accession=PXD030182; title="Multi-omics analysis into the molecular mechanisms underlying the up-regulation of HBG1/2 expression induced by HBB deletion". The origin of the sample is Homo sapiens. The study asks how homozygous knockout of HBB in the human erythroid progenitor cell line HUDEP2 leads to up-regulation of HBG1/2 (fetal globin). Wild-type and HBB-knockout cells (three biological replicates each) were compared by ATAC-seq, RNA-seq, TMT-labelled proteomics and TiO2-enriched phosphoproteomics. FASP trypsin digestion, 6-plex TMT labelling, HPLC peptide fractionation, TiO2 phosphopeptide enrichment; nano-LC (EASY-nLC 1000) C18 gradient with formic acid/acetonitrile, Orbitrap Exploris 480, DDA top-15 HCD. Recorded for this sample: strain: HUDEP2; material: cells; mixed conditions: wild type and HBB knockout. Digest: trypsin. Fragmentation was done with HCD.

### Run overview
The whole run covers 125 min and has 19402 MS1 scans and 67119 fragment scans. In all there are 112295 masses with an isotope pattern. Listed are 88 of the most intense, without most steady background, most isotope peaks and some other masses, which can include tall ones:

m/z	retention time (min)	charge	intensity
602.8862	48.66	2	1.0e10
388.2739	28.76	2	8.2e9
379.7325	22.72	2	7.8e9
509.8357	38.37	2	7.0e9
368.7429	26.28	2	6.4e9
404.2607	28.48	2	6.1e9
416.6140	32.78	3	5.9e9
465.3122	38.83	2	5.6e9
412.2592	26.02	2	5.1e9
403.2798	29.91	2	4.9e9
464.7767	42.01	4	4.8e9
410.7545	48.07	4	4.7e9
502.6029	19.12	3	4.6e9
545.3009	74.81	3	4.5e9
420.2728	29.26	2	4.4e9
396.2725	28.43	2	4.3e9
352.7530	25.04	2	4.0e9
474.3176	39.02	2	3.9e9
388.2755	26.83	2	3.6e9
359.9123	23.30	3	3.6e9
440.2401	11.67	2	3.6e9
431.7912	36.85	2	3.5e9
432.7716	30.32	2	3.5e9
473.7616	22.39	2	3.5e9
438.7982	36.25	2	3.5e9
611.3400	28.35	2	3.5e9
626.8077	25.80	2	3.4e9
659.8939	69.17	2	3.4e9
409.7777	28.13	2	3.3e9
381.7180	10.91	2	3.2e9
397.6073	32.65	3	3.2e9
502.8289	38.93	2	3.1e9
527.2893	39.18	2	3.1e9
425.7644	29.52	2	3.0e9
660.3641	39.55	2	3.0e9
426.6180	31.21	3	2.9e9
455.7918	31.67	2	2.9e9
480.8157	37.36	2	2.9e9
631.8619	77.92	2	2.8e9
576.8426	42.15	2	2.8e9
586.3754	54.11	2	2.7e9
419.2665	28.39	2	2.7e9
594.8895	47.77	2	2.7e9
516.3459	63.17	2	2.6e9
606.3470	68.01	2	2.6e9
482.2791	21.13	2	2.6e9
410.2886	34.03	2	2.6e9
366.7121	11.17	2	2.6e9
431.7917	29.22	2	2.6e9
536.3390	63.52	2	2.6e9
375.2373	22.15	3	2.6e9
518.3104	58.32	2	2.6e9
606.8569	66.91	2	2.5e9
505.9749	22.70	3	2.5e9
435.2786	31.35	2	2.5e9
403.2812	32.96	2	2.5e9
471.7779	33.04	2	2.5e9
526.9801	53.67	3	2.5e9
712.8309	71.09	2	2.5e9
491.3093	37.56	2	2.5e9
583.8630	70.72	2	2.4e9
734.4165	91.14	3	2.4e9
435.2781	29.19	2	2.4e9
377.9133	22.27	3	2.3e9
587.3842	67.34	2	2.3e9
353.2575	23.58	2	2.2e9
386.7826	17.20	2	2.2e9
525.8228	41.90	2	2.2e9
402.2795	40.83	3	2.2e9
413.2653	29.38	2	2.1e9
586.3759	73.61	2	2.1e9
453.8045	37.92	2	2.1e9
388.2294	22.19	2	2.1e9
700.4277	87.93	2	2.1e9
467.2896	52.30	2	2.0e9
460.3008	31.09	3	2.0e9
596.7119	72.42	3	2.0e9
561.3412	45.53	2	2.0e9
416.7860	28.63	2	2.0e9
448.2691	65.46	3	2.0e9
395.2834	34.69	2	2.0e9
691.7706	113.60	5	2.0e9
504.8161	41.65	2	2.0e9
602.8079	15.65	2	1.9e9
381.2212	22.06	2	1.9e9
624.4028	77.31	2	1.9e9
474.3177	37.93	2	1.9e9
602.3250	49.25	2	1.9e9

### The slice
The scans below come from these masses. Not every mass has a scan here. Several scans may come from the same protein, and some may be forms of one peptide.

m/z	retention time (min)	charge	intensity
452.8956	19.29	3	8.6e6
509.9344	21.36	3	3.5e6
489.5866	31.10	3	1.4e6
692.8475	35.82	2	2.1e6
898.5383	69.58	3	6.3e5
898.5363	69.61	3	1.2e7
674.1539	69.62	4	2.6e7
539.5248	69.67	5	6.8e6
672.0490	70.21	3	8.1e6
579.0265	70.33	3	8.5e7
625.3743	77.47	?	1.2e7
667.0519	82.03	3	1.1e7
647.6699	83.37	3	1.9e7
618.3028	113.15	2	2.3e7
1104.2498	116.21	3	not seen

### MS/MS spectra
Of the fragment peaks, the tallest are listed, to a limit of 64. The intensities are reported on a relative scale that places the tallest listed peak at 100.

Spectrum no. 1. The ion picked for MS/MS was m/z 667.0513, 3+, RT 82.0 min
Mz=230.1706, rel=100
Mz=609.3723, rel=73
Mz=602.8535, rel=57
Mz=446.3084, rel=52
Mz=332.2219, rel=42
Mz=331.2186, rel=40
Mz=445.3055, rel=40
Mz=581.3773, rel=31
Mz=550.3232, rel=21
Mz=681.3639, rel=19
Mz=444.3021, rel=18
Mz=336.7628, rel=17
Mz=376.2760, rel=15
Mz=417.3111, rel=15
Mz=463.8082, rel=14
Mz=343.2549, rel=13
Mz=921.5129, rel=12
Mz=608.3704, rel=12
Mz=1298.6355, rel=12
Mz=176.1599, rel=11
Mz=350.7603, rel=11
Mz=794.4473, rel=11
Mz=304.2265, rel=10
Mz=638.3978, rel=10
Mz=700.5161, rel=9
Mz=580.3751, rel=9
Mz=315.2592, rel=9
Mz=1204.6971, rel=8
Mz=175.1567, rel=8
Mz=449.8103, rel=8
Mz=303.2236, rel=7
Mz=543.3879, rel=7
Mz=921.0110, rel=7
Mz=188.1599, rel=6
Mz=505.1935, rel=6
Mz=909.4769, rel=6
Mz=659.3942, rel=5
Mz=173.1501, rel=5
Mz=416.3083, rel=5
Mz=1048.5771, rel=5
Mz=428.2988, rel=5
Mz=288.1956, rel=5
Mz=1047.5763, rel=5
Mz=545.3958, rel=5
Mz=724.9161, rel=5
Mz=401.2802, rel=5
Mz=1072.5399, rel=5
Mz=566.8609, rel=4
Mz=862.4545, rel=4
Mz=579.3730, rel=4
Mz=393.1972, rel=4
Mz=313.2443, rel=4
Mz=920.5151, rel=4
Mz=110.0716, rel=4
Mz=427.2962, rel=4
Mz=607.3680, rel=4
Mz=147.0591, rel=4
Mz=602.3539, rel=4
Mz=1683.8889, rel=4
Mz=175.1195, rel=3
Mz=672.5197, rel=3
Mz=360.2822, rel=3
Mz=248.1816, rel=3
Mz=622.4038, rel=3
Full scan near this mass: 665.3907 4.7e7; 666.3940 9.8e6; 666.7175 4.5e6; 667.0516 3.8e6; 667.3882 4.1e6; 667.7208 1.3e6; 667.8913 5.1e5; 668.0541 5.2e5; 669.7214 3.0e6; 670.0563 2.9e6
Proposed sequence: [+229.1629]-LK[+229.1629]PEYDIMC[+71.0371]K[+229.1629] at M+1
Probability correct: 90%
Interpreted peaks: {"376.2760": "y1", "550.3232": "y2", "681.3639": "y3", "794.4473": "y4", "909.4769": "y5", "1072.5399": "y6", "1298.6355": "y8", "343.2549": "b1", "700.5161": "b2", "350.7603": "b2 2+", "463.8082": "b4 2+", "1204.6971": "b6", "602.8535": "b6 2+", "659.3942": "b7 2+", "724.9161": "b8 2+", "315.2592": "a1", "672.5197": "a2", "505.1935": "int. PEYD", "230.1706": "tag ion"}

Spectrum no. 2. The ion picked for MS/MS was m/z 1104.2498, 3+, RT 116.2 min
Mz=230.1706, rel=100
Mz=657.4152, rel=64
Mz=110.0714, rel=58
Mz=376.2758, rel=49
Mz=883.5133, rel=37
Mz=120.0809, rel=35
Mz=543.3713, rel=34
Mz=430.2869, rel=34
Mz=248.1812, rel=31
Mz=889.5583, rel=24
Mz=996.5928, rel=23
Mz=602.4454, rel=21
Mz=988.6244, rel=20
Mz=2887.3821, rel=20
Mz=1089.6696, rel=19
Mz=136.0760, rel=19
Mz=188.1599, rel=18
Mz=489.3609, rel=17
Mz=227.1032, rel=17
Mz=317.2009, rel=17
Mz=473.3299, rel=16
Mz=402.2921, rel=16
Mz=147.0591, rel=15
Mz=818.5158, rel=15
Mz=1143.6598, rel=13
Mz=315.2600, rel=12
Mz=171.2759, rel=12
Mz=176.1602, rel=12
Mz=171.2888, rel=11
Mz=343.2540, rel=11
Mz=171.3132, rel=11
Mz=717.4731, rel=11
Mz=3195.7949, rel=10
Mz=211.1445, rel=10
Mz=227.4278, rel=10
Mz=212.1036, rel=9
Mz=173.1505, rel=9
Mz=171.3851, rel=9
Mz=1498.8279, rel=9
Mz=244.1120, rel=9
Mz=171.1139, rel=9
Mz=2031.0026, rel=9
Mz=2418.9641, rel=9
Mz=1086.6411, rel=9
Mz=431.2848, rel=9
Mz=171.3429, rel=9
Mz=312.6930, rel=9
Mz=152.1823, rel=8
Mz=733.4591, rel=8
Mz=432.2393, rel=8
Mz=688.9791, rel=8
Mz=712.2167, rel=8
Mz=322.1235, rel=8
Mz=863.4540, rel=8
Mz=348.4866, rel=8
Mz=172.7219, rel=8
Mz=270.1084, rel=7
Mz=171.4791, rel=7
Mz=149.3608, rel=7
Proposed sequence: [+229.1629]-SLINPEIFC[+71.0371]FADYPC[+71.0371]HTVATDILK[+229.1629]
Probability correct: 90%
Interpreted peaks: {"376.2758": "y1", "489.3609": "y2", "602.4454": "y3", "717.4731": "y4", "818.5158": "y5", "889.5583": "y6", "988.6244": "y7", "1089.6696": "y8", "317.2009": "b1", "430.2869": "b2", "543.3713": "b3", "657.4152": "b4", "883.5133": "b6", "996.5928": "b7", "1143.6598": "b8", "402.2921": "a2", "171.1139": "int. VA", "212.1036": "int. NP", "227.1032": "int. PE", "322.1235": "int. FC[+71.0371]", "110.0714": "immonium H", "120.0809": "immonium F", "136.0760": "immonium Y", "230.1706": "tag ion"}

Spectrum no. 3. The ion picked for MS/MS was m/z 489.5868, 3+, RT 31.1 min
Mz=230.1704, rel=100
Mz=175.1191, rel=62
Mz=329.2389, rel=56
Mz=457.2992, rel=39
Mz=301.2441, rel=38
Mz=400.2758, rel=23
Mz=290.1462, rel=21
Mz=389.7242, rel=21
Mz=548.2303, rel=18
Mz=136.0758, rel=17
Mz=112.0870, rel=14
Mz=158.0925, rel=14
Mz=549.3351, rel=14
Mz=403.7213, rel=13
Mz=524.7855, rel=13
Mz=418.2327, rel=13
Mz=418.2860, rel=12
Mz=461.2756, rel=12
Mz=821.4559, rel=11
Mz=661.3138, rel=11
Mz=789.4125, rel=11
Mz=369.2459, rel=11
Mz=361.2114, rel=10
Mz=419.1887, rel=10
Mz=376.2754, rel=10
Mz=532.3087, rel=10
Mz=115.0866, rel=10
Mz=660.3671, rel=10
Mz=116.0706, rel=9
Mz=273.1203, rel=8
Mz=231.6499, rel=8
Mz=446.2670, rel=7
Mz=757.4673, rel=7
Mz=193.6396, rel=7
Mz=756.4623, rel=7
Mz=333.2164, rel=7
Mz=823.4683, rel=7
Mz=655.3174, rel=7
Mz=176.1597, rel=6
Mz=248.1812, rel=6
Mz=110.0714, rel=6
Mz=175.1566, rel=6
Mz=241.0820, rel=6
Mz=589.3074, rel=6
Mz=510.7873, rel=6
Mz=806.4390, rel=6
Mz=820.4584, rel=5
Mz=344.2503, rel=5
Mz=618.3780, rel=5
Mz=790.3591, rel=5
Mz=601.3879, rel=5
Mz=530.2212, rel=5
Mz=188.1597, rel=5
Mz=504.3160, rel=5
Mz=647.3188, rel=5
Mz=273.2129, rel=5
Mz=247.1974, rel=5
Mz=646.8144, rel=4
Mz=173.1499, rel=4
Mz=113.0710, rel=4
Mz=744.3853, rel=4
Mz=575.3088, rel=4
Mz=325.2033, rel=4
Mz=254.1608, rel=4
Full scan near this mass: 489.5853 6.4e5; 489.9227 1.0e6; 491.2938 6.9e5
Proposed sequence: (tmt)-RYQEIEEDR
Probability correct: 99%
Interpreted peaks: {"175.1191": "y1", "290.1462": "y2", "419.1887": "y3", "548.2303": "y4", "661.3138": "y5", "790.3591": "y6", "193.6396": "b1 2+", "549.3351": "b2", "806.4390": "b4", "403.7213": "b4 2+", "524.7855": "b6 2+", "589.3074": "b7 2+", "646.8144": "b8 2+", "158.0925": "y1-NH3", "273.1203": "y2-NH3", "530.2212": "y4-H2O", "532.3087": "b2-NH3", "660.3671": "b3-NH3", "789.4125": "b4-NH3", "112.0870": "immonium R-NH3", "136.0758": "immonium Y", "230.1704": "tag ion", "647.3188": "b8 2+ isotope"}

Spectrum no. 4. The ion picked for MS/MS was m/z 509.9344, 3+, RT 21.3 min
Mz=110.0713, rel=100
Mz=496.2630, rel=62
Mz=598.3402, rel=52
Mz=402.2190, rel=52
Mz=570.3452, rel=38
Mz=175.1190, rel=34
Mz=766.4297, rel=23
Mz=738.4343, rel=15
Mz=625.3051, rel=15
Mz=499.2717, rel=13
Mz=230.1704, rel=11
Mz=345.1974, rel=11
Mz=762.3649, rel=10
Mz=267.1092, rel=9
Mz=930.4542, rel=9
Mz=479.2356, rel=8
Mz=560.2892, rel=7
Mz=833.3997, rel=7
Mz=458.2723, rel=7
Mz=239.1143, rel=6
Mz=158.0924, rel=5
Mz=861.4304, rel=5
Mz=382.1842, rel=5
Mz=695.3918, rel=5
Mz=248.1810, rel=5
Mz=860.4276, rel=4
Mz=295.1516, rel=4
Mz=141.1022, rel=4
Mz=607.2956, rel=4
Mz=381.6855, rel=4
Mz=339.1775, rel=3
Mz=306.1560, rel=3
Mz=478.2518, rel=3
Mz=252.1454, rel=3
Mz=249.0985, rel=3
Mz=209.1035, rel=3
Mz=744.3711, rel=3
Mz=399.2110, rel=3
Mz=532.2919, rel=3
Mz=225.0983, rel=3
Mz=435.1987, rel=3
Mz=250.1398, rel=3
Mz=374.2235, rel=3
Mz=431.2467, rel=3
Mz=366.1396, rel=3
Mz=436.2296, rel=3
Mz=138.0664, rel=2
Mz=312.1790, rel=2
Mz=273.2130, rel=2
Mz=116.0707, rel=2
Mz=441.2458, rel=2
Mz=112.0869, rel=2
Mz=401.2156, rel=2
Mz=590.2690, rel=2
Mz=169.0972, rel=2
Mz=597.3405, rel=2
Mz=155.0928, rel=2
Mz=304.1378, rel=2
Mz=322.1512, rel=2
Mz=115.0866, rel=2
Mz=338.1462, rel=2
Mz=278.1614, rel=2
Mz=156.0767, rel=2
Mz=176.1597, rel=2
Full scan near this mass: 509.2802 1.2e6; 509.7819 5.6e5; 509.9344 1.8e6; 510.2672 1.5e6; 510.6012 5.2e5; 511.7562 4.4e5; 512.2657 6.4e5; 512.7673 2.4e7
Proposed sequence: (tmt)-DGPVPAHEPSHR
Probability correct: 99%
Interpreted peaks: {"175.1190": "y1", "312.1790": "y2", "399.2110": "y3", "496.2630": "y4", "625.3051": "y5", "762.3649": "y6", "381.6855": "y6 2+", "833.3997": "y7", "930.4542": "y8", "345.1974": "b1", "402.2190": "b2", "499.2717": "b3", "598.3402": "b4", "695.3918": "b5", "766.4297": "b6", "158.0924": "y1-NH3", "295.1516": "y2-NH3", "382.1842": "y3-NH3", "478.2518": "y4-H2O", "479.2356": "y4-NH3", "607.2956": "y5-H2O", "374.2235": "a2", "570.3452": "a4", "738.4343": "a6", "141.1022": "int. PA-CO", "169.0972": "int. PA", "209.1035": "int. AH", "225.0983": "int. SH", "239.1143": "int. HE-CO", "249.0985": "int. HE-H2O", "267.1092": "int. HE", "304.1378": "int. PSH-H2O", "306.1560": "int. PAH", "322.1512": "int. PSH", "338.1462": "int. AHE", "435.1987": "int. PAHE", "110.0713": "immonium H", "112.0869": "immonium R-NH3", "230.1704": "tag ion"}

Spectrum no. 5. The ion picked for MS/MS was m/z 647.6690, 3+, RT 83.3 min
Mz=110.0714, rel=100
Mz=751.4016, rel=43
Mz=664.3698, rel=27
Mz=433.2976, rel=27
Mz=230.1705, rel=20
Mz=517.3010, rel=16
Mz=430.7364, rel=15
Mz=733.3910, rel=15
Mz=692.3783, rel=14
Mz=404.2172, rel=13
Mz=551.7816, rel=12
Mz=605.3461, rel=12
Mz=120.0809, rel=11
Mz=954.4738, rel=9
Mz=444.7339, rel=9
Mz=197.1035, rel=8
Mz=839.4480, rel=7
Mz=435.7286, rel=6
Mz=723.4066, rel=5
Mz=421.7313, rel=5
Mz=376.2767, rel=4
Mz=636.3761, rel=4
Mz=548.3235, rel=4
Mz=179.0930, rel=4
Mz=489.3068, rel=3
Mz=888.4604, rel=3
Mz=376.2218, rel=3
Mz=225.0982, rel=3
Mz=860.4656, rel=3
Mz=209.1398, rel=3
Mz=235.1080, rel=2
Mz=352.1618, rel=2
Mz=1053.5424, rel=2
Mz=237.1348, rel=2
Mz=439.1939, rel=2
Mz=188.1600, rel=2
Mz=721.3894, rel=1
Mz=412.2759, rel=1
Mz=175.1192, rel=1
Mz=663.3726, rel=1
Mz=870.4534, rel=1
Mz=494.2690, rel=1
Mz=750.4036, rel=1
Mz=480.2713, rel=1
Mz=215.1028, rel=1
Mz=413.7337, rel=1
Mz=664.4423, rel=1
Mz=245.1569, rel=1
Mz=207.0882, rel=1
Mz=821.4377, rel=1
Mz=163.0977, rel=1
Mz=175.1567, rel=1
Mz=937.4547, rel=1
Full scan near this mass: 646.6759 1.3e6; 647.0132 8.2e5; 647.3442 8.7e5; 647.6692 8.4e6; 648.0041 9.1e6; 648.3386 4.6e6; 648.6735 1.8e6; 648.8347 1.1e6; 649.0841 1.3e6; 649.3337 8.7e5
Proposed sequence: [+229.1629]-C[+71.0371]LFSHVDFSGDGK[+229.1629]
Probability correct: 90%
Interpreted peaks: {"376.2767": "y1", "433.2976": "y2", "548.3235": "y3", "605.3461": "y4", "692.3783": "y5", "839.4480": "y6", "954.4738": "y7", "1053.5424": "y8", "404.2172": "b1", "517.3010": "b2", "664.3698": "b3", "751.4016": "b4", "888.4604": "b5", "444.7339": "b5 2+", "494.2690": "b6 2+", "551.7816": "b7 2+", "821.4377": "y6-H2O", "937.4547": "y7-NH3", "733.3910": "b4-H2O", "870.4534": "b5-H2O", "435.7286": "b5-H2O 2+", "376.2218": "a1", "489.3068": "a2", "636.3761": "a3", "723.4066": "a4", "860.4656": "a5", "197.1035": "int. SH-CO", "207.0882": "int. SH-H2O", "209.1398": "int. HV-CO", "215.1028": "int. VD", "225.0982": "int. SH", "235.1080": "int. FS", "237.1348": "int. HV", "352.1618": "int. HVD", "439.1939": "int. SHVD", "110.0714": "immonium H", "120.0809": "immonium F", "230.1705": "tag ion"}

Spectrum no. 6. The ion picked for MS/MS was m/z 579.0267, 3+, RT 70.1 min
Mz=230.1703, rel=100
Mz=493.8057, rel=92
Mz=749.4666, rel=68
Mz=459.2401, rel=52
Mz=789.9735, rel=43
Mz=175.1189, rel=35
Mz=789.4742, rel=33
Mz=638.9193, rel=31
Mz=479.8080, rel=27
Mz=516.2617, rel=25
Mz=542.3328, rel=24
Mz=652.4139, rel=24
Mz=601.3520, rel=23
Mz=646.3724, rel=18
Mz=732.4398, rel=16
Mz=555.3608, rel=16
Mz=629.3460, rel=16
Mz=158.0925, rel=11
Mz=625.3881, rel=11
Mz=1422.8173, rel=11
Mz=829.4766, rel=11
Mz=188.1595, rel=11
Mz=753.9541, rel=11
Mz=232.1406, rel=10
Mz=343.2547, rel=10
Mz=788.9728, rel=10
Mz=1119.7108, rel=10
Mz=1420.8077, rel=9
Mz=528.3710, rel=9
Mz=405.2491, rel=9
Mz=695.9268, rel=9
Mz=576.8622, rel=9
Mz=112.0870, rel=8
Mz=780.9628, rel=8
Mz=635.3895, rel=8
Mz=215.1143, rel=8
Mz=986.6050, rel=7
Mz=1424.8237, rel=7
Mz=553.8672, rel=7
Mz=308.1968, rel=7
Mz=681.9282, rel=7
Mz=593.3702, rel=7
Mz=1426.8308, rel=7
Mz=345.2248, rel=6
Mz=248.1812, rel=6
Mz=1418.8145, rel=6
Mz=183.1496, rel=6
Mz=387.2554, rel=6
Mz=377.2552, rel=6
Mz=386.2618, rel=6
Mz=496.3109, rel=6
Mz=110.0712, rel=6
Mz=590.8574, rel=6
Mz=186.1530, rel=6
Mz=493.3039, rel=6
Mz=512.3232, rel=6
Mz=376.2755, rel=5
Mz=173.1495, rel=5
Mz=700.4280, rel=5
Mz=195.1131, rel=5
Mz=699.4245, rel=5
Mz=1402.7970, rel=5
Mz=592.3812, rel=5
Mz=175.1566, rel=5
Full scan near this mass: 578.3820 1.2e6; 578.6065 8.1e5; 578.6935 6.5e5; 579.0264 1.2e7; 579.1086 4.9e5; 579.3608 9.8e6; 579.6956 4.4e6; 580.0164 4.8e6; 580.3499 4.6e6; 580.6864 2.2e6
Proposed sequence: (tmt)-GGDGIK(tmt)PPPIIGR
Probability correct: 99%
Interpreted peaks: {"175.1189": "y1", "232.1406": "y2", "345.2248": "y3", "555.3608": "y5", "652.4139": "y6", "749.4666": "y7", "553.8672": "y8 2+", "638.9193": "y10 2+", "459.2401": "b3", "516.2617": "b4", "629.3460": "b5", "986.6050": "b6", "493.8057": "b6 2+", "542.3328": "b7 2+", "590.8574": "b8 2+", "695.9268": "b10 2+", "158.0925": "y1-NH3", "215.1143": "y2-NH3", "635.3895": "y6-NH3", "732.4398": "y7-NH3", "601.3520": "a5", "195.1131": "int. PP", "308.1968": "int. PPI", "405.2491": "int. PPPI", "528.3710": "int. GIK(tmt)", "112.0870": "immonium R-NH3", "230.1703": "tag ion"}

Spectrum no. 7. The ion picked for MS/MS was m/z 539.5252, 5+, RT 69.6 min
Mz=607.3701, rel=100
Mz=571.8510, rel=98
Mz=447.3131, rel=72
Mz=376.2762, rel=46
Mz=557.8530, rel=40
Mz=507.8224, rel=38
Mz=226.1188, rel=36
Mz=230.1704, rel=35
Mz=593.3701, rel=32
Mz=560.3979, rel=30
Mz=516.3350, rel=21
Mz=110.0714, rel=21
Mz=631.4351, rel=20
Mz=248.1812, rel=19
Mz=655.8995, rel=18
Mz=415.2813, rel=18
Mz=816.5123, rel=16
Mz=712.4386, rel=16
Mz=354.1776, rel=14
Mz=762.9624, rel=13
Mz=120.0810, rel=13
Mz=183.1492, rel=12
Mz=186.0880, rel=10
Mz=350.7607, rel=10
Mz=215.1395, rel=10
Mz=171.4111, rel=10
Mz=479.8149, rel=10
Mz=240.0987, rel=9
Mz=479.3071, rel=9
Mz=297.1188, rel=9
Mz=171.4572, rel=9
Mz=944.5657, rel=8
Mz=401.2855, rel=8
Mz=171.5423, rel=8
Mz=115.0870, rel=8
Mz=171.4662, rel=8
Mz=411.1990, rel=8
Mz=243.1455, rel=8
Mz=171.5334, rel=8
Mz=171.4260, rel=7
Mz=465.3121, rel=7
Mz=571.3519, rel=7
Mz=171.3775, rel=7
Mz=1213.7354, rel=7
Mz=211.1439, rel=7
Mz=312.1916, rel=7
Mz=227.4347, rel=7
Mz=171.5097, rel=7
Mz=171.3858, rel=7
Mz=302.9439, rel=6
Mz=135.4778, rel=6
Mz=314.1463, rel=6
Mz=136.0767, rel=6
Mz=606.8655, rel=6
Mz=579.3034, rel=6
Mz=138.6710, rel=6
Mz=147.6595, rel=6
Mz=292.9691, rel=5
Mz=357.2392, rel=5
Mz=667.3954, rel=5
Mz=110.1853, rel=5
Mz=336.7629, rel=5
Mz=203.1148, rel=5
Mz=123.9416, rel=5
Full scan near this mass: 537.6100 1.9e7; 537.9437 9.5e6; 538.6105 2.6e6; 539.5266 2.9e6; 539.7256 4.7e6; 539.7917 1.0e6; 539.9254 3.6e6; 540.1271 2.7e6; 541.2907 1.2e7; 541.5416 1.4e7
Proposed sequence: (tmt)-LK(tmt)EQGQAPITPQQGQALAK(tmt)
Probability correct: 99%
Interpreted peaks: {"376.2762": "y1", "447.3131": "y2", "560.3979": "y3", "631.4351": "y4", "816.5123": "y6", "944.5657": "y7", "350.7607": "b2 2+", "415.2813": "b3 2+", "479.3071": "b4 2+", "507.8224": "b5 2+", "571.8510": "b6 2+", "1213.7354": "b7", "607.3701": "b7 2+", "655.8995": "b8 2+", "712.4386": "b9 2+", "762.9624": "b10 2+", "183.1492": "int. PI-CO", "186.0880": "int. QG", "211.1439": "int. PI", "215.1395": "int. IT", "226.1188": "int. PQ", "312.1916": "int. PIT", "314.1463": "int. QGQ", "354.1776": "int. PQQ", "411.1990": "int. PQQG", "230.1704": "tag ion"}

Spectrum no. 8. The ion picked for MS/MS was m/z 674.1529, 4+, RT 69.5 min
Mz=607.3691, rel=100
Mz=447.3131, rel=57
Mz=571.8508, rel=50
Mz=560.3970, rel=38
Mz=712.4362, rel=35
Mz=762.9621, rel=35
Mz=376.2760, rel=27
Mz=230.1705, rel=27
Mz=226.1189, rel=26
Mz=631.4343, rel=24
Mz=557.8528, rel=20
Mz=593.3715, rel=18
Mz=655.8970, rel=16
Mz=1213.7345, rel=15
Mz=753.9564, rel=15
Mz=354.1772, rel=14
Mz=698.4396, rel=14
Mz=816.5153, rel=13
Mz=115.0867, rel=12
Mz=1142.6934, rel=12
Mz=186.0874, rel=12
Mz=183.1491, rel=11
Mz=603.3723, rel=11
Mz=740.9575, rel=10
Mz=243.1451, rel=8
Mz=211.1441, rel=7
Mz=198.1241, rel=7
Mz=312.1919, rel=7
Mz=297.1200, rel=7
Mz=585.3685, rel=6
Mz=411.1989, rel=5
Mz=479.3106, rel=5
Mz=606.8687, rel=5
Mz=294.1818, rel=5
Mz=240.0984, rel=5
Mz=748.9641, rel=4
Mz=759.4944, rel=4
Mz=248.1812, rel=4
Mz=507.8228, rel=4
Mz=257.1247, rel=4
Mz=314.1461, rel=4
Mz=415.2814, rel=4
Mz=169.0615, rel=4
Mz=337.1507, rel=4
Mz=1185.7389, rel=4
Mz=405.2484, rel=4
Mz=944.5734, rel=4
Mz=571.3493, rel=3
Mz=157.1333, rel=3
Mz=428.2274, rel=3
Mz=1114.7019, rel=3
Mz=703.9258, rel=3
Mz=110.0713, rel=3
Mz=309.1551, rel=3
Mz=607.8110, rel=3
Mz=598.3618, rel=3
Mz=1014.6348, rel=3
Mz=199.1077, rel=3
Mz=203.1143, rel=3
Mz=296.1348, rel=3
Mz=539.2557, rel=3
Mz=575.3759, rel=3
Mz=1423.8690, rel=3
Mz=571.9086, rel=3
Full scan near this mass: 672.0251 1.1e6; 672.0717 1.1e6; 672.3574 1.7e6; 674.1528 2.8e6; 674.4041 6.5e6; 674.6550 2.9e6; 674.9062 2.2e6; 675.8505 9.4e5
Same neutral mass as scan 7, in a different charge state and at about the same time. The peaks in common include that scan's b9 2+, b10 2+, y1, y2, y3, y4, y6 and y7.
Proposed sequence: (tmt)-LK(tmt)EQGQAPITPQQGQALAK(tmt)
Probability correct: 99%
Interpreted peaks: {"376.2760": "y1", "447.3131": "y2", "560.3970": "y3", "631.4343": "y4", "759.4944": "y5", "816.5153": "y6", "944.5734": "y7", "415.2814": "b3 2+", "479.3106": "b4 2+", "1014.6348": "b5", "507.8228": "b5 2+", "1142.6934": "b6", "571.8508": "b6 2+", "1213.7345": "b7", "607.3691": "b7 2+", "655.8970": "b8 2+", "1423.8690": "b9", "712.4362": "b9 2+", "762.9621": "b10 2+", "598.3618": "b7-H2O 2+", "703.9258": "b9-NH3 2+", "753.9564": "b10-H2O 2+", "1114.7019": "a6", "1185.7389": "a7", "183.1491": "int. PI-CO", "186.0874": "int. QG", "198.1241": "int. PQ-CO", "199.1077": "int. TP", "211.1441": "int. PI", "226.1189": "int. PQ", "257.1247": "int. QQ", "294.1818": "int. PIT-H2O", "312.1919": "int. PIT", "314.1461": "int. QGQ", "354.1772": "int. PQQ", "411.1989": "int. PQQG", "539.2557": "int. PQQGQ", "230.1705": "tag ion"}

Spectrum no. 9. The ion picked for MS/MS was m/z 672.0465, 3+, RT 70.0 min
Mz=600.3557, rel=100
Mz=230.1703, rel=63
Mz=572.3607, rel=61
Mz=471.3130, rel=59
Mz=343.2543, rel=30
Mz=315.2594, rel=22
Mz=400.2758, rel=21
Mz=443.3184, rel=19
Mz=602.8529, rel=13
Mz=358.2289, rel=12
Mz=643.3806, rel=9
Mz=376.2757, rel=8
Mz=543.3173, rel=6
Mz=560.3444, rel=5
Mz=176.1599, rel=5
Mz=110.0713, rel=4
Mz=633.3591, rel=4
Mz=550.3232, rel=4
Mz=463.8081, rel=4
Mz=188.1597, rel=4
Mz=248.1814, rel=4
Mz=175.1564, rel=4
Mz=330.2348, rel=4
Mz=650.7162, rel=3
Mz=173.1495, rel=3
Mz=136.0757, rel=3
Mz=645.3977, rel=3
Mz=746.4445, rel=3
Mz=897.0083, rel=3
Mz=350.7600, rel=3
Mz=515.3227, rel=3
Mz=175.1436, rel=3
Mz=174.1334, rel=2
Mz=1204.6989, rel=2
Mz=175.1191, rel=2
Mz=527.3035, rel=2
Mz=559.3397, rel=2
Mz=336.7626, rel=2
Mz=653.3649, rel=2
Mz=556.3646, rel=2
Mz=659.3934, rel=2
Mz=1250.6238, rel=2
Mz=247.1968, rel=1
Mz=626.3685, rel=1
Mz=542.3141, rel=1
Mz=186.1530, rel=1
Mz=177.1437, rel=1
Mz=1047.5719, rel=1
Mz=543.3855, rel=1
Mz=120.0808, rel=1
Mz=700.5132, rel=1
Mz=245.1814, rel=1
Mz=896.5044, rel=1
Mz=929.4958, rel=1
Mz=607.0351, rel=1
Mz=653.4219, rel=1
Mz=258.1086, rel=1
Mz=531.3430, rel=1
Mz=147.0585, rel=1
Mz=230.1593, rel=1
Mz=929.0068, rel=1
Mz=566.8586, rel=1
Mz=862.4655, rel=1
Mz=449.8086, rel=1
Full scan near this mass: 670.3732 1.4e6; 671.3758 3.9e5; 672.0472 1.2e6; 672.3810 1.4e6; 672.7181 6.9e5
Proposed sequence: [+229.1629]-LK[+229.1629]PEYDIM[+15.9949]C[+71.0371]K[+229.1629]
Probability correct: 90%
Interpreted peaks: {"376.2757": "y1", "550.3232": "y2", "343.2543": "b1", "700.5132": "b2", "350.7600": "b2 2+", "463.8081": "b4 2+", "1204.6989": "b6", "602.8529": "b6 2+", "659.3934": "b7 2+", "633.3591": "y3-CH4SO", "746.4445": "y4-CH4SO", "1250.6238": "y8-CH4SO", "315.2594": "a1", "650.7162": "parent-CH4SO 3+", "136.0757": "immonium Y", "230.1703": "tag ion"}

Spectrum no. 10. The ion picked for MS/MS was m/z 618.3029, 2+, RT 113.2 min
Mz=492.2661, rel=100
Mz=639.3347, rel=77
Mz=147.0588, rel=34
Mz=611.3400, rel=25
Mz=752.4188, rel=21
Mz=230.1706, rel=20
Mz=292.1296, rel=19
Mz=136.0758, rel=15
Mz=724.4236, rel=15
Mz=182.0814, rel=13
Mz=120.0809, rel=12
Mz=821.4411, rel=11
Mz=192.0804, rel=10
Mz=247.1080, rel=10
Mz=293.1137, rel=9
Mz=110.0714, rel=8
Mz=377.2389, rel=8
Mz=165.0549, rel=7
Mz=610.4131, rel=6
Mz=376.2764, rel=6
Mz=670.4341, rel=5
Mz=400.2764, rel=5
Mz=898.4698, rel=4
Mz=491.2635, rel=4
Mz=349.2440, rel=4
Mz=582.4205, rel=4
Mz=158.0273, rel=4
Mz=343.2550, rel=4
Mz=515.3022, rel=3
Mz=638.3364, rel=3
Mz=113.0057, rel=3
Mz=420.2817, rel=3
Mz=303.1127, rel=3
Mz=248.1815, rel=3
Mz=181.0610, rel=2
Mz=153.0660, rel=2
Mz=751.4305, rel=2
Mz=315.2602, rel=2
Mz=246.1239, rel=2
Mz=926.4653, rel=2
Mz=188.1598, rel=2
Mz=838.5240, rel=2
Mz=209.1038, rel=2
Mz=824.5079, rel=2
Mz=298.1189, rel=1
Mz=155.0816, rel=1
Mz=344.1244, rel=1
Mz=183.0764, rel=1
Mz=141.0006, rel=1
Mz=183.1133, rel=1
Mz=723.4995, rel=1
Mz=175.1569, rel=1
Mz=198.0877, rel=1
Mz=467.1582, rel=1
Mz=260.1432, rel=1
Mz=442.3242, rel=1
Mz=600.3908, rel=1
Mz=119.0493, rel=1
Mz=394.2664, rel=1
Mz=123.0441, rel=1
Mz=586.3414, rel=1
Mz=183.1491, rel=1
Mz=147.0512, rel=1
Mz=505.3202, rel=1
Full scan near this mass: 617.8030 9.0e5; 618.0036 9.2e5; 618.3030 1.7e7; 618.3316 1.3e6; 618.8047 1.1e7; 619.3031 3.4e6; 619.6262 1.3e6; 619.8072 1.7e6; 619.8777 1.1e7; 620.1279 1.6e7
Proposed sequence: [+229.1629]-FDFLC[+71.0371]QY
Probability correct: 80%
Interpreted peaks: {"182.0814": "y1", "377.2389": "b1", "492.2661": "b2", "639.3347": "b3", "752.4188": "b4", "926.4653": "b5", "292.1296": "y2-H2O", "293.1137": "y2-NH3", "467.1582": "y3-NH3", "349.2440": "a1", "611.3400": "a3", "724.4236": "a4", "898.4698": "a5", "303.1127": "int. C[+71.0371]Q", "120.0809": "immonium F", "136.0758": "immonium Y", "230.1706": "tag ion"}

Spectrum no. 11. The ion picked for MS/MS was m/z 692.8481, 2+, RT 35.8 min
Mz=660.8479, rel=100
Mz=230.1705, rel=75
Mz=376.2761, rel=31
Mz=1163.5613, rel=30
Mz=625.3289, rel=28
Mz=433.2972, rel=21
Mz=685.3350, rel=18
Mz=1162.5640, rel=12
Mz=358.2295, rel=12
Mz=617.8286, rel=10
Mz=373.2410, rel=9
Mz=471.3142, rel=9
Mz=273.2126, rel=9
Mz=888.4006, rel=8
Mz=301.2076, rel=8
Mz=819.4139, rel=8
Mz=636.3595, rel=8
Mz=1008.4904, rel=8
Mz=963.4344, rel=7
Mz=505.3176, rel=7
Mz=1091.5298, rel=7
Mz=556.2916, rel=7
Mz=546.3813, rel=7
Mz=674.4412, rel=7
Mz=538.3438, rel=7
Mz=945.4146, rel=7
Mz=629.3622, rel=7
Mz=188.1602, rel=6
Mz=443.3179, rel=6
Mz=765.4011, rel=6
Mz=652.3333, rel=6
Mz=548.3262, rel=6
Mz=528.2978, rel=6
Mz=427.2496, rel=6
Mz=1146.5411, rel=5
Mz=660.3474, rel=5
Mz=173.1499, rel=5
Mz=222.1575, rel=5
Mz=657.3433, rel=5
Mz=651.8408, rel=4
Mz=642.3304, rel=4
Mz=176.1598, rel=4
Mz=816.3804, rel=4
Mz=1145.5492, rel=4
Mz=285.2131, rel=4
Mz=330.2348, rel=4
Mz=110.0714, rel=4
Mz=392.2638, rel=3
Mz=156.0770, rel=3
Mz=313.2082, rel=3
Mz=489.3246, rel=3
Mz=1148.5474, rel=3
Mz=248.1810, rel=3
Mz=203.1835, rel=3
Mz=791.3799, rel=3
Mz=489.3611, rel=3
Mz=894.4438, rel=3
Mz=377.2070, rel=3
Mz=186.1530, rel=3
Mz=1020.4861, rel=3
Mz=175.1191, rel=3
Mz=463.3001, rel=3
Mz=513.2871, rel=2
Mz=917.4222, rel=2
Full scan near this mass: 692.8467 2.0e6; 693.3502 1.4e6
Proposed sequence: (tmt)-M(ox)NEEMEK(tmt)
Probability correct: 90%
Interpreted peaks: {"376.2761": "y1", "505.3176": "y2", "636.3595": "y3", "765.4011": "y4", "894.4438": "y5", "1008.4904": "y6", "377.2070": "b1", "427.2496": "b2-CH4SO", "556.2916": "b3-CH4SO", "685.3350": "b4-CH4SO", "816.3804": "b5-CH4SO", "945.4146": "b6-CH4SO", "660.8479": "parent-CH4SO 2+", "230.1705": "tag ion"}

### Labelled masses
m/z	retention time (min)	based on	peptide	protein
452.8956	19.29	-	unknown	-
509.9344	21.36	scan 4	(tmt)-DGPVPAHEPSHR	CCDC9
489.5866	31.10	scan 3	(tmt)-RYQEIEEDR	CCDC9
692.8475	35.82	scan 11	(tmt)-M(ox)NEEMEK(tmt)	CCDC9
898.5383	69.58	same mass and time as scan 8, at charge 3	(tmt)-LK(tmt)EQGQAPITPQQGQALAK(tmt)	RHOG
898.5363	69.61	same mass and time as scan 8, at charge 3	(tmt)-LK(tmt)EQGQAPITPQQGQALAK(tmt)	RHOG
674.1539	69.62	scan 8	(tmt)-LK(tmt)EQGQAPITPQQGQALAK(tmt)	RHOG
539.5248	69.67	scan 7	(tmt)-LK(tmt)EQGQAPITPQQGQALAK(tmt)	RHOG
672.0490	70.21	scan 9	[+229.1629]-LK[+229.1629]PEYDIM[+15.9949]C[+71.0371]K[+229.1629]	OLA1
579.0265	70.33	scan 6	(tmt)-GGDGIK(tmt)PPPIIGR	OLA1
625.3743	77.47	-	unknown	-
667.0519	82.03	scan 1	[+229.1629]-LK[+229.1629]PEYDIMC[+71.0371]K[+229.1629] at M+1	OLA1
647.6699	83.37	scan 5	[+229.1629]-C[+71.0371]LFSHVDFSGDGK[+229.1629]	CNOT1
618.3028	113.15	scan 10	[+229.1629]-FDFLC[+71.0371]QY (uncertain)	OLA1, if the peptide is right
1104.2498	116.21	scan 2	[+229.1629]-SLINPEIFC[+71.0371]FADYPC[+71.0371]HTVATDILK[+229.1629]	CNOT1

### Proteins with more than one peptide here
- Scans 1, 6 and 9: 2 peptides of Obg-like ATPase 1 (OLA1, Q9NTK5). These scans cover residues 6-18 and 179-188 of its 396 residues. Scan 10 may belong here too.
- Scans 2 and 5: 2 peptides of CCR4-NOT transcription complex subunit 1 (CNOT1, A5YKK6). These scans cover residues 50-62 and 412-435 of its 2376 residues.
- Scans 3, 4 and 11: 3 peptides of Coiled-coil domain-containing protein 9 (CCDC9, Q9Y3X0). These scans cover residues 34-42, 167-173 and 304-315 of its 531 residues.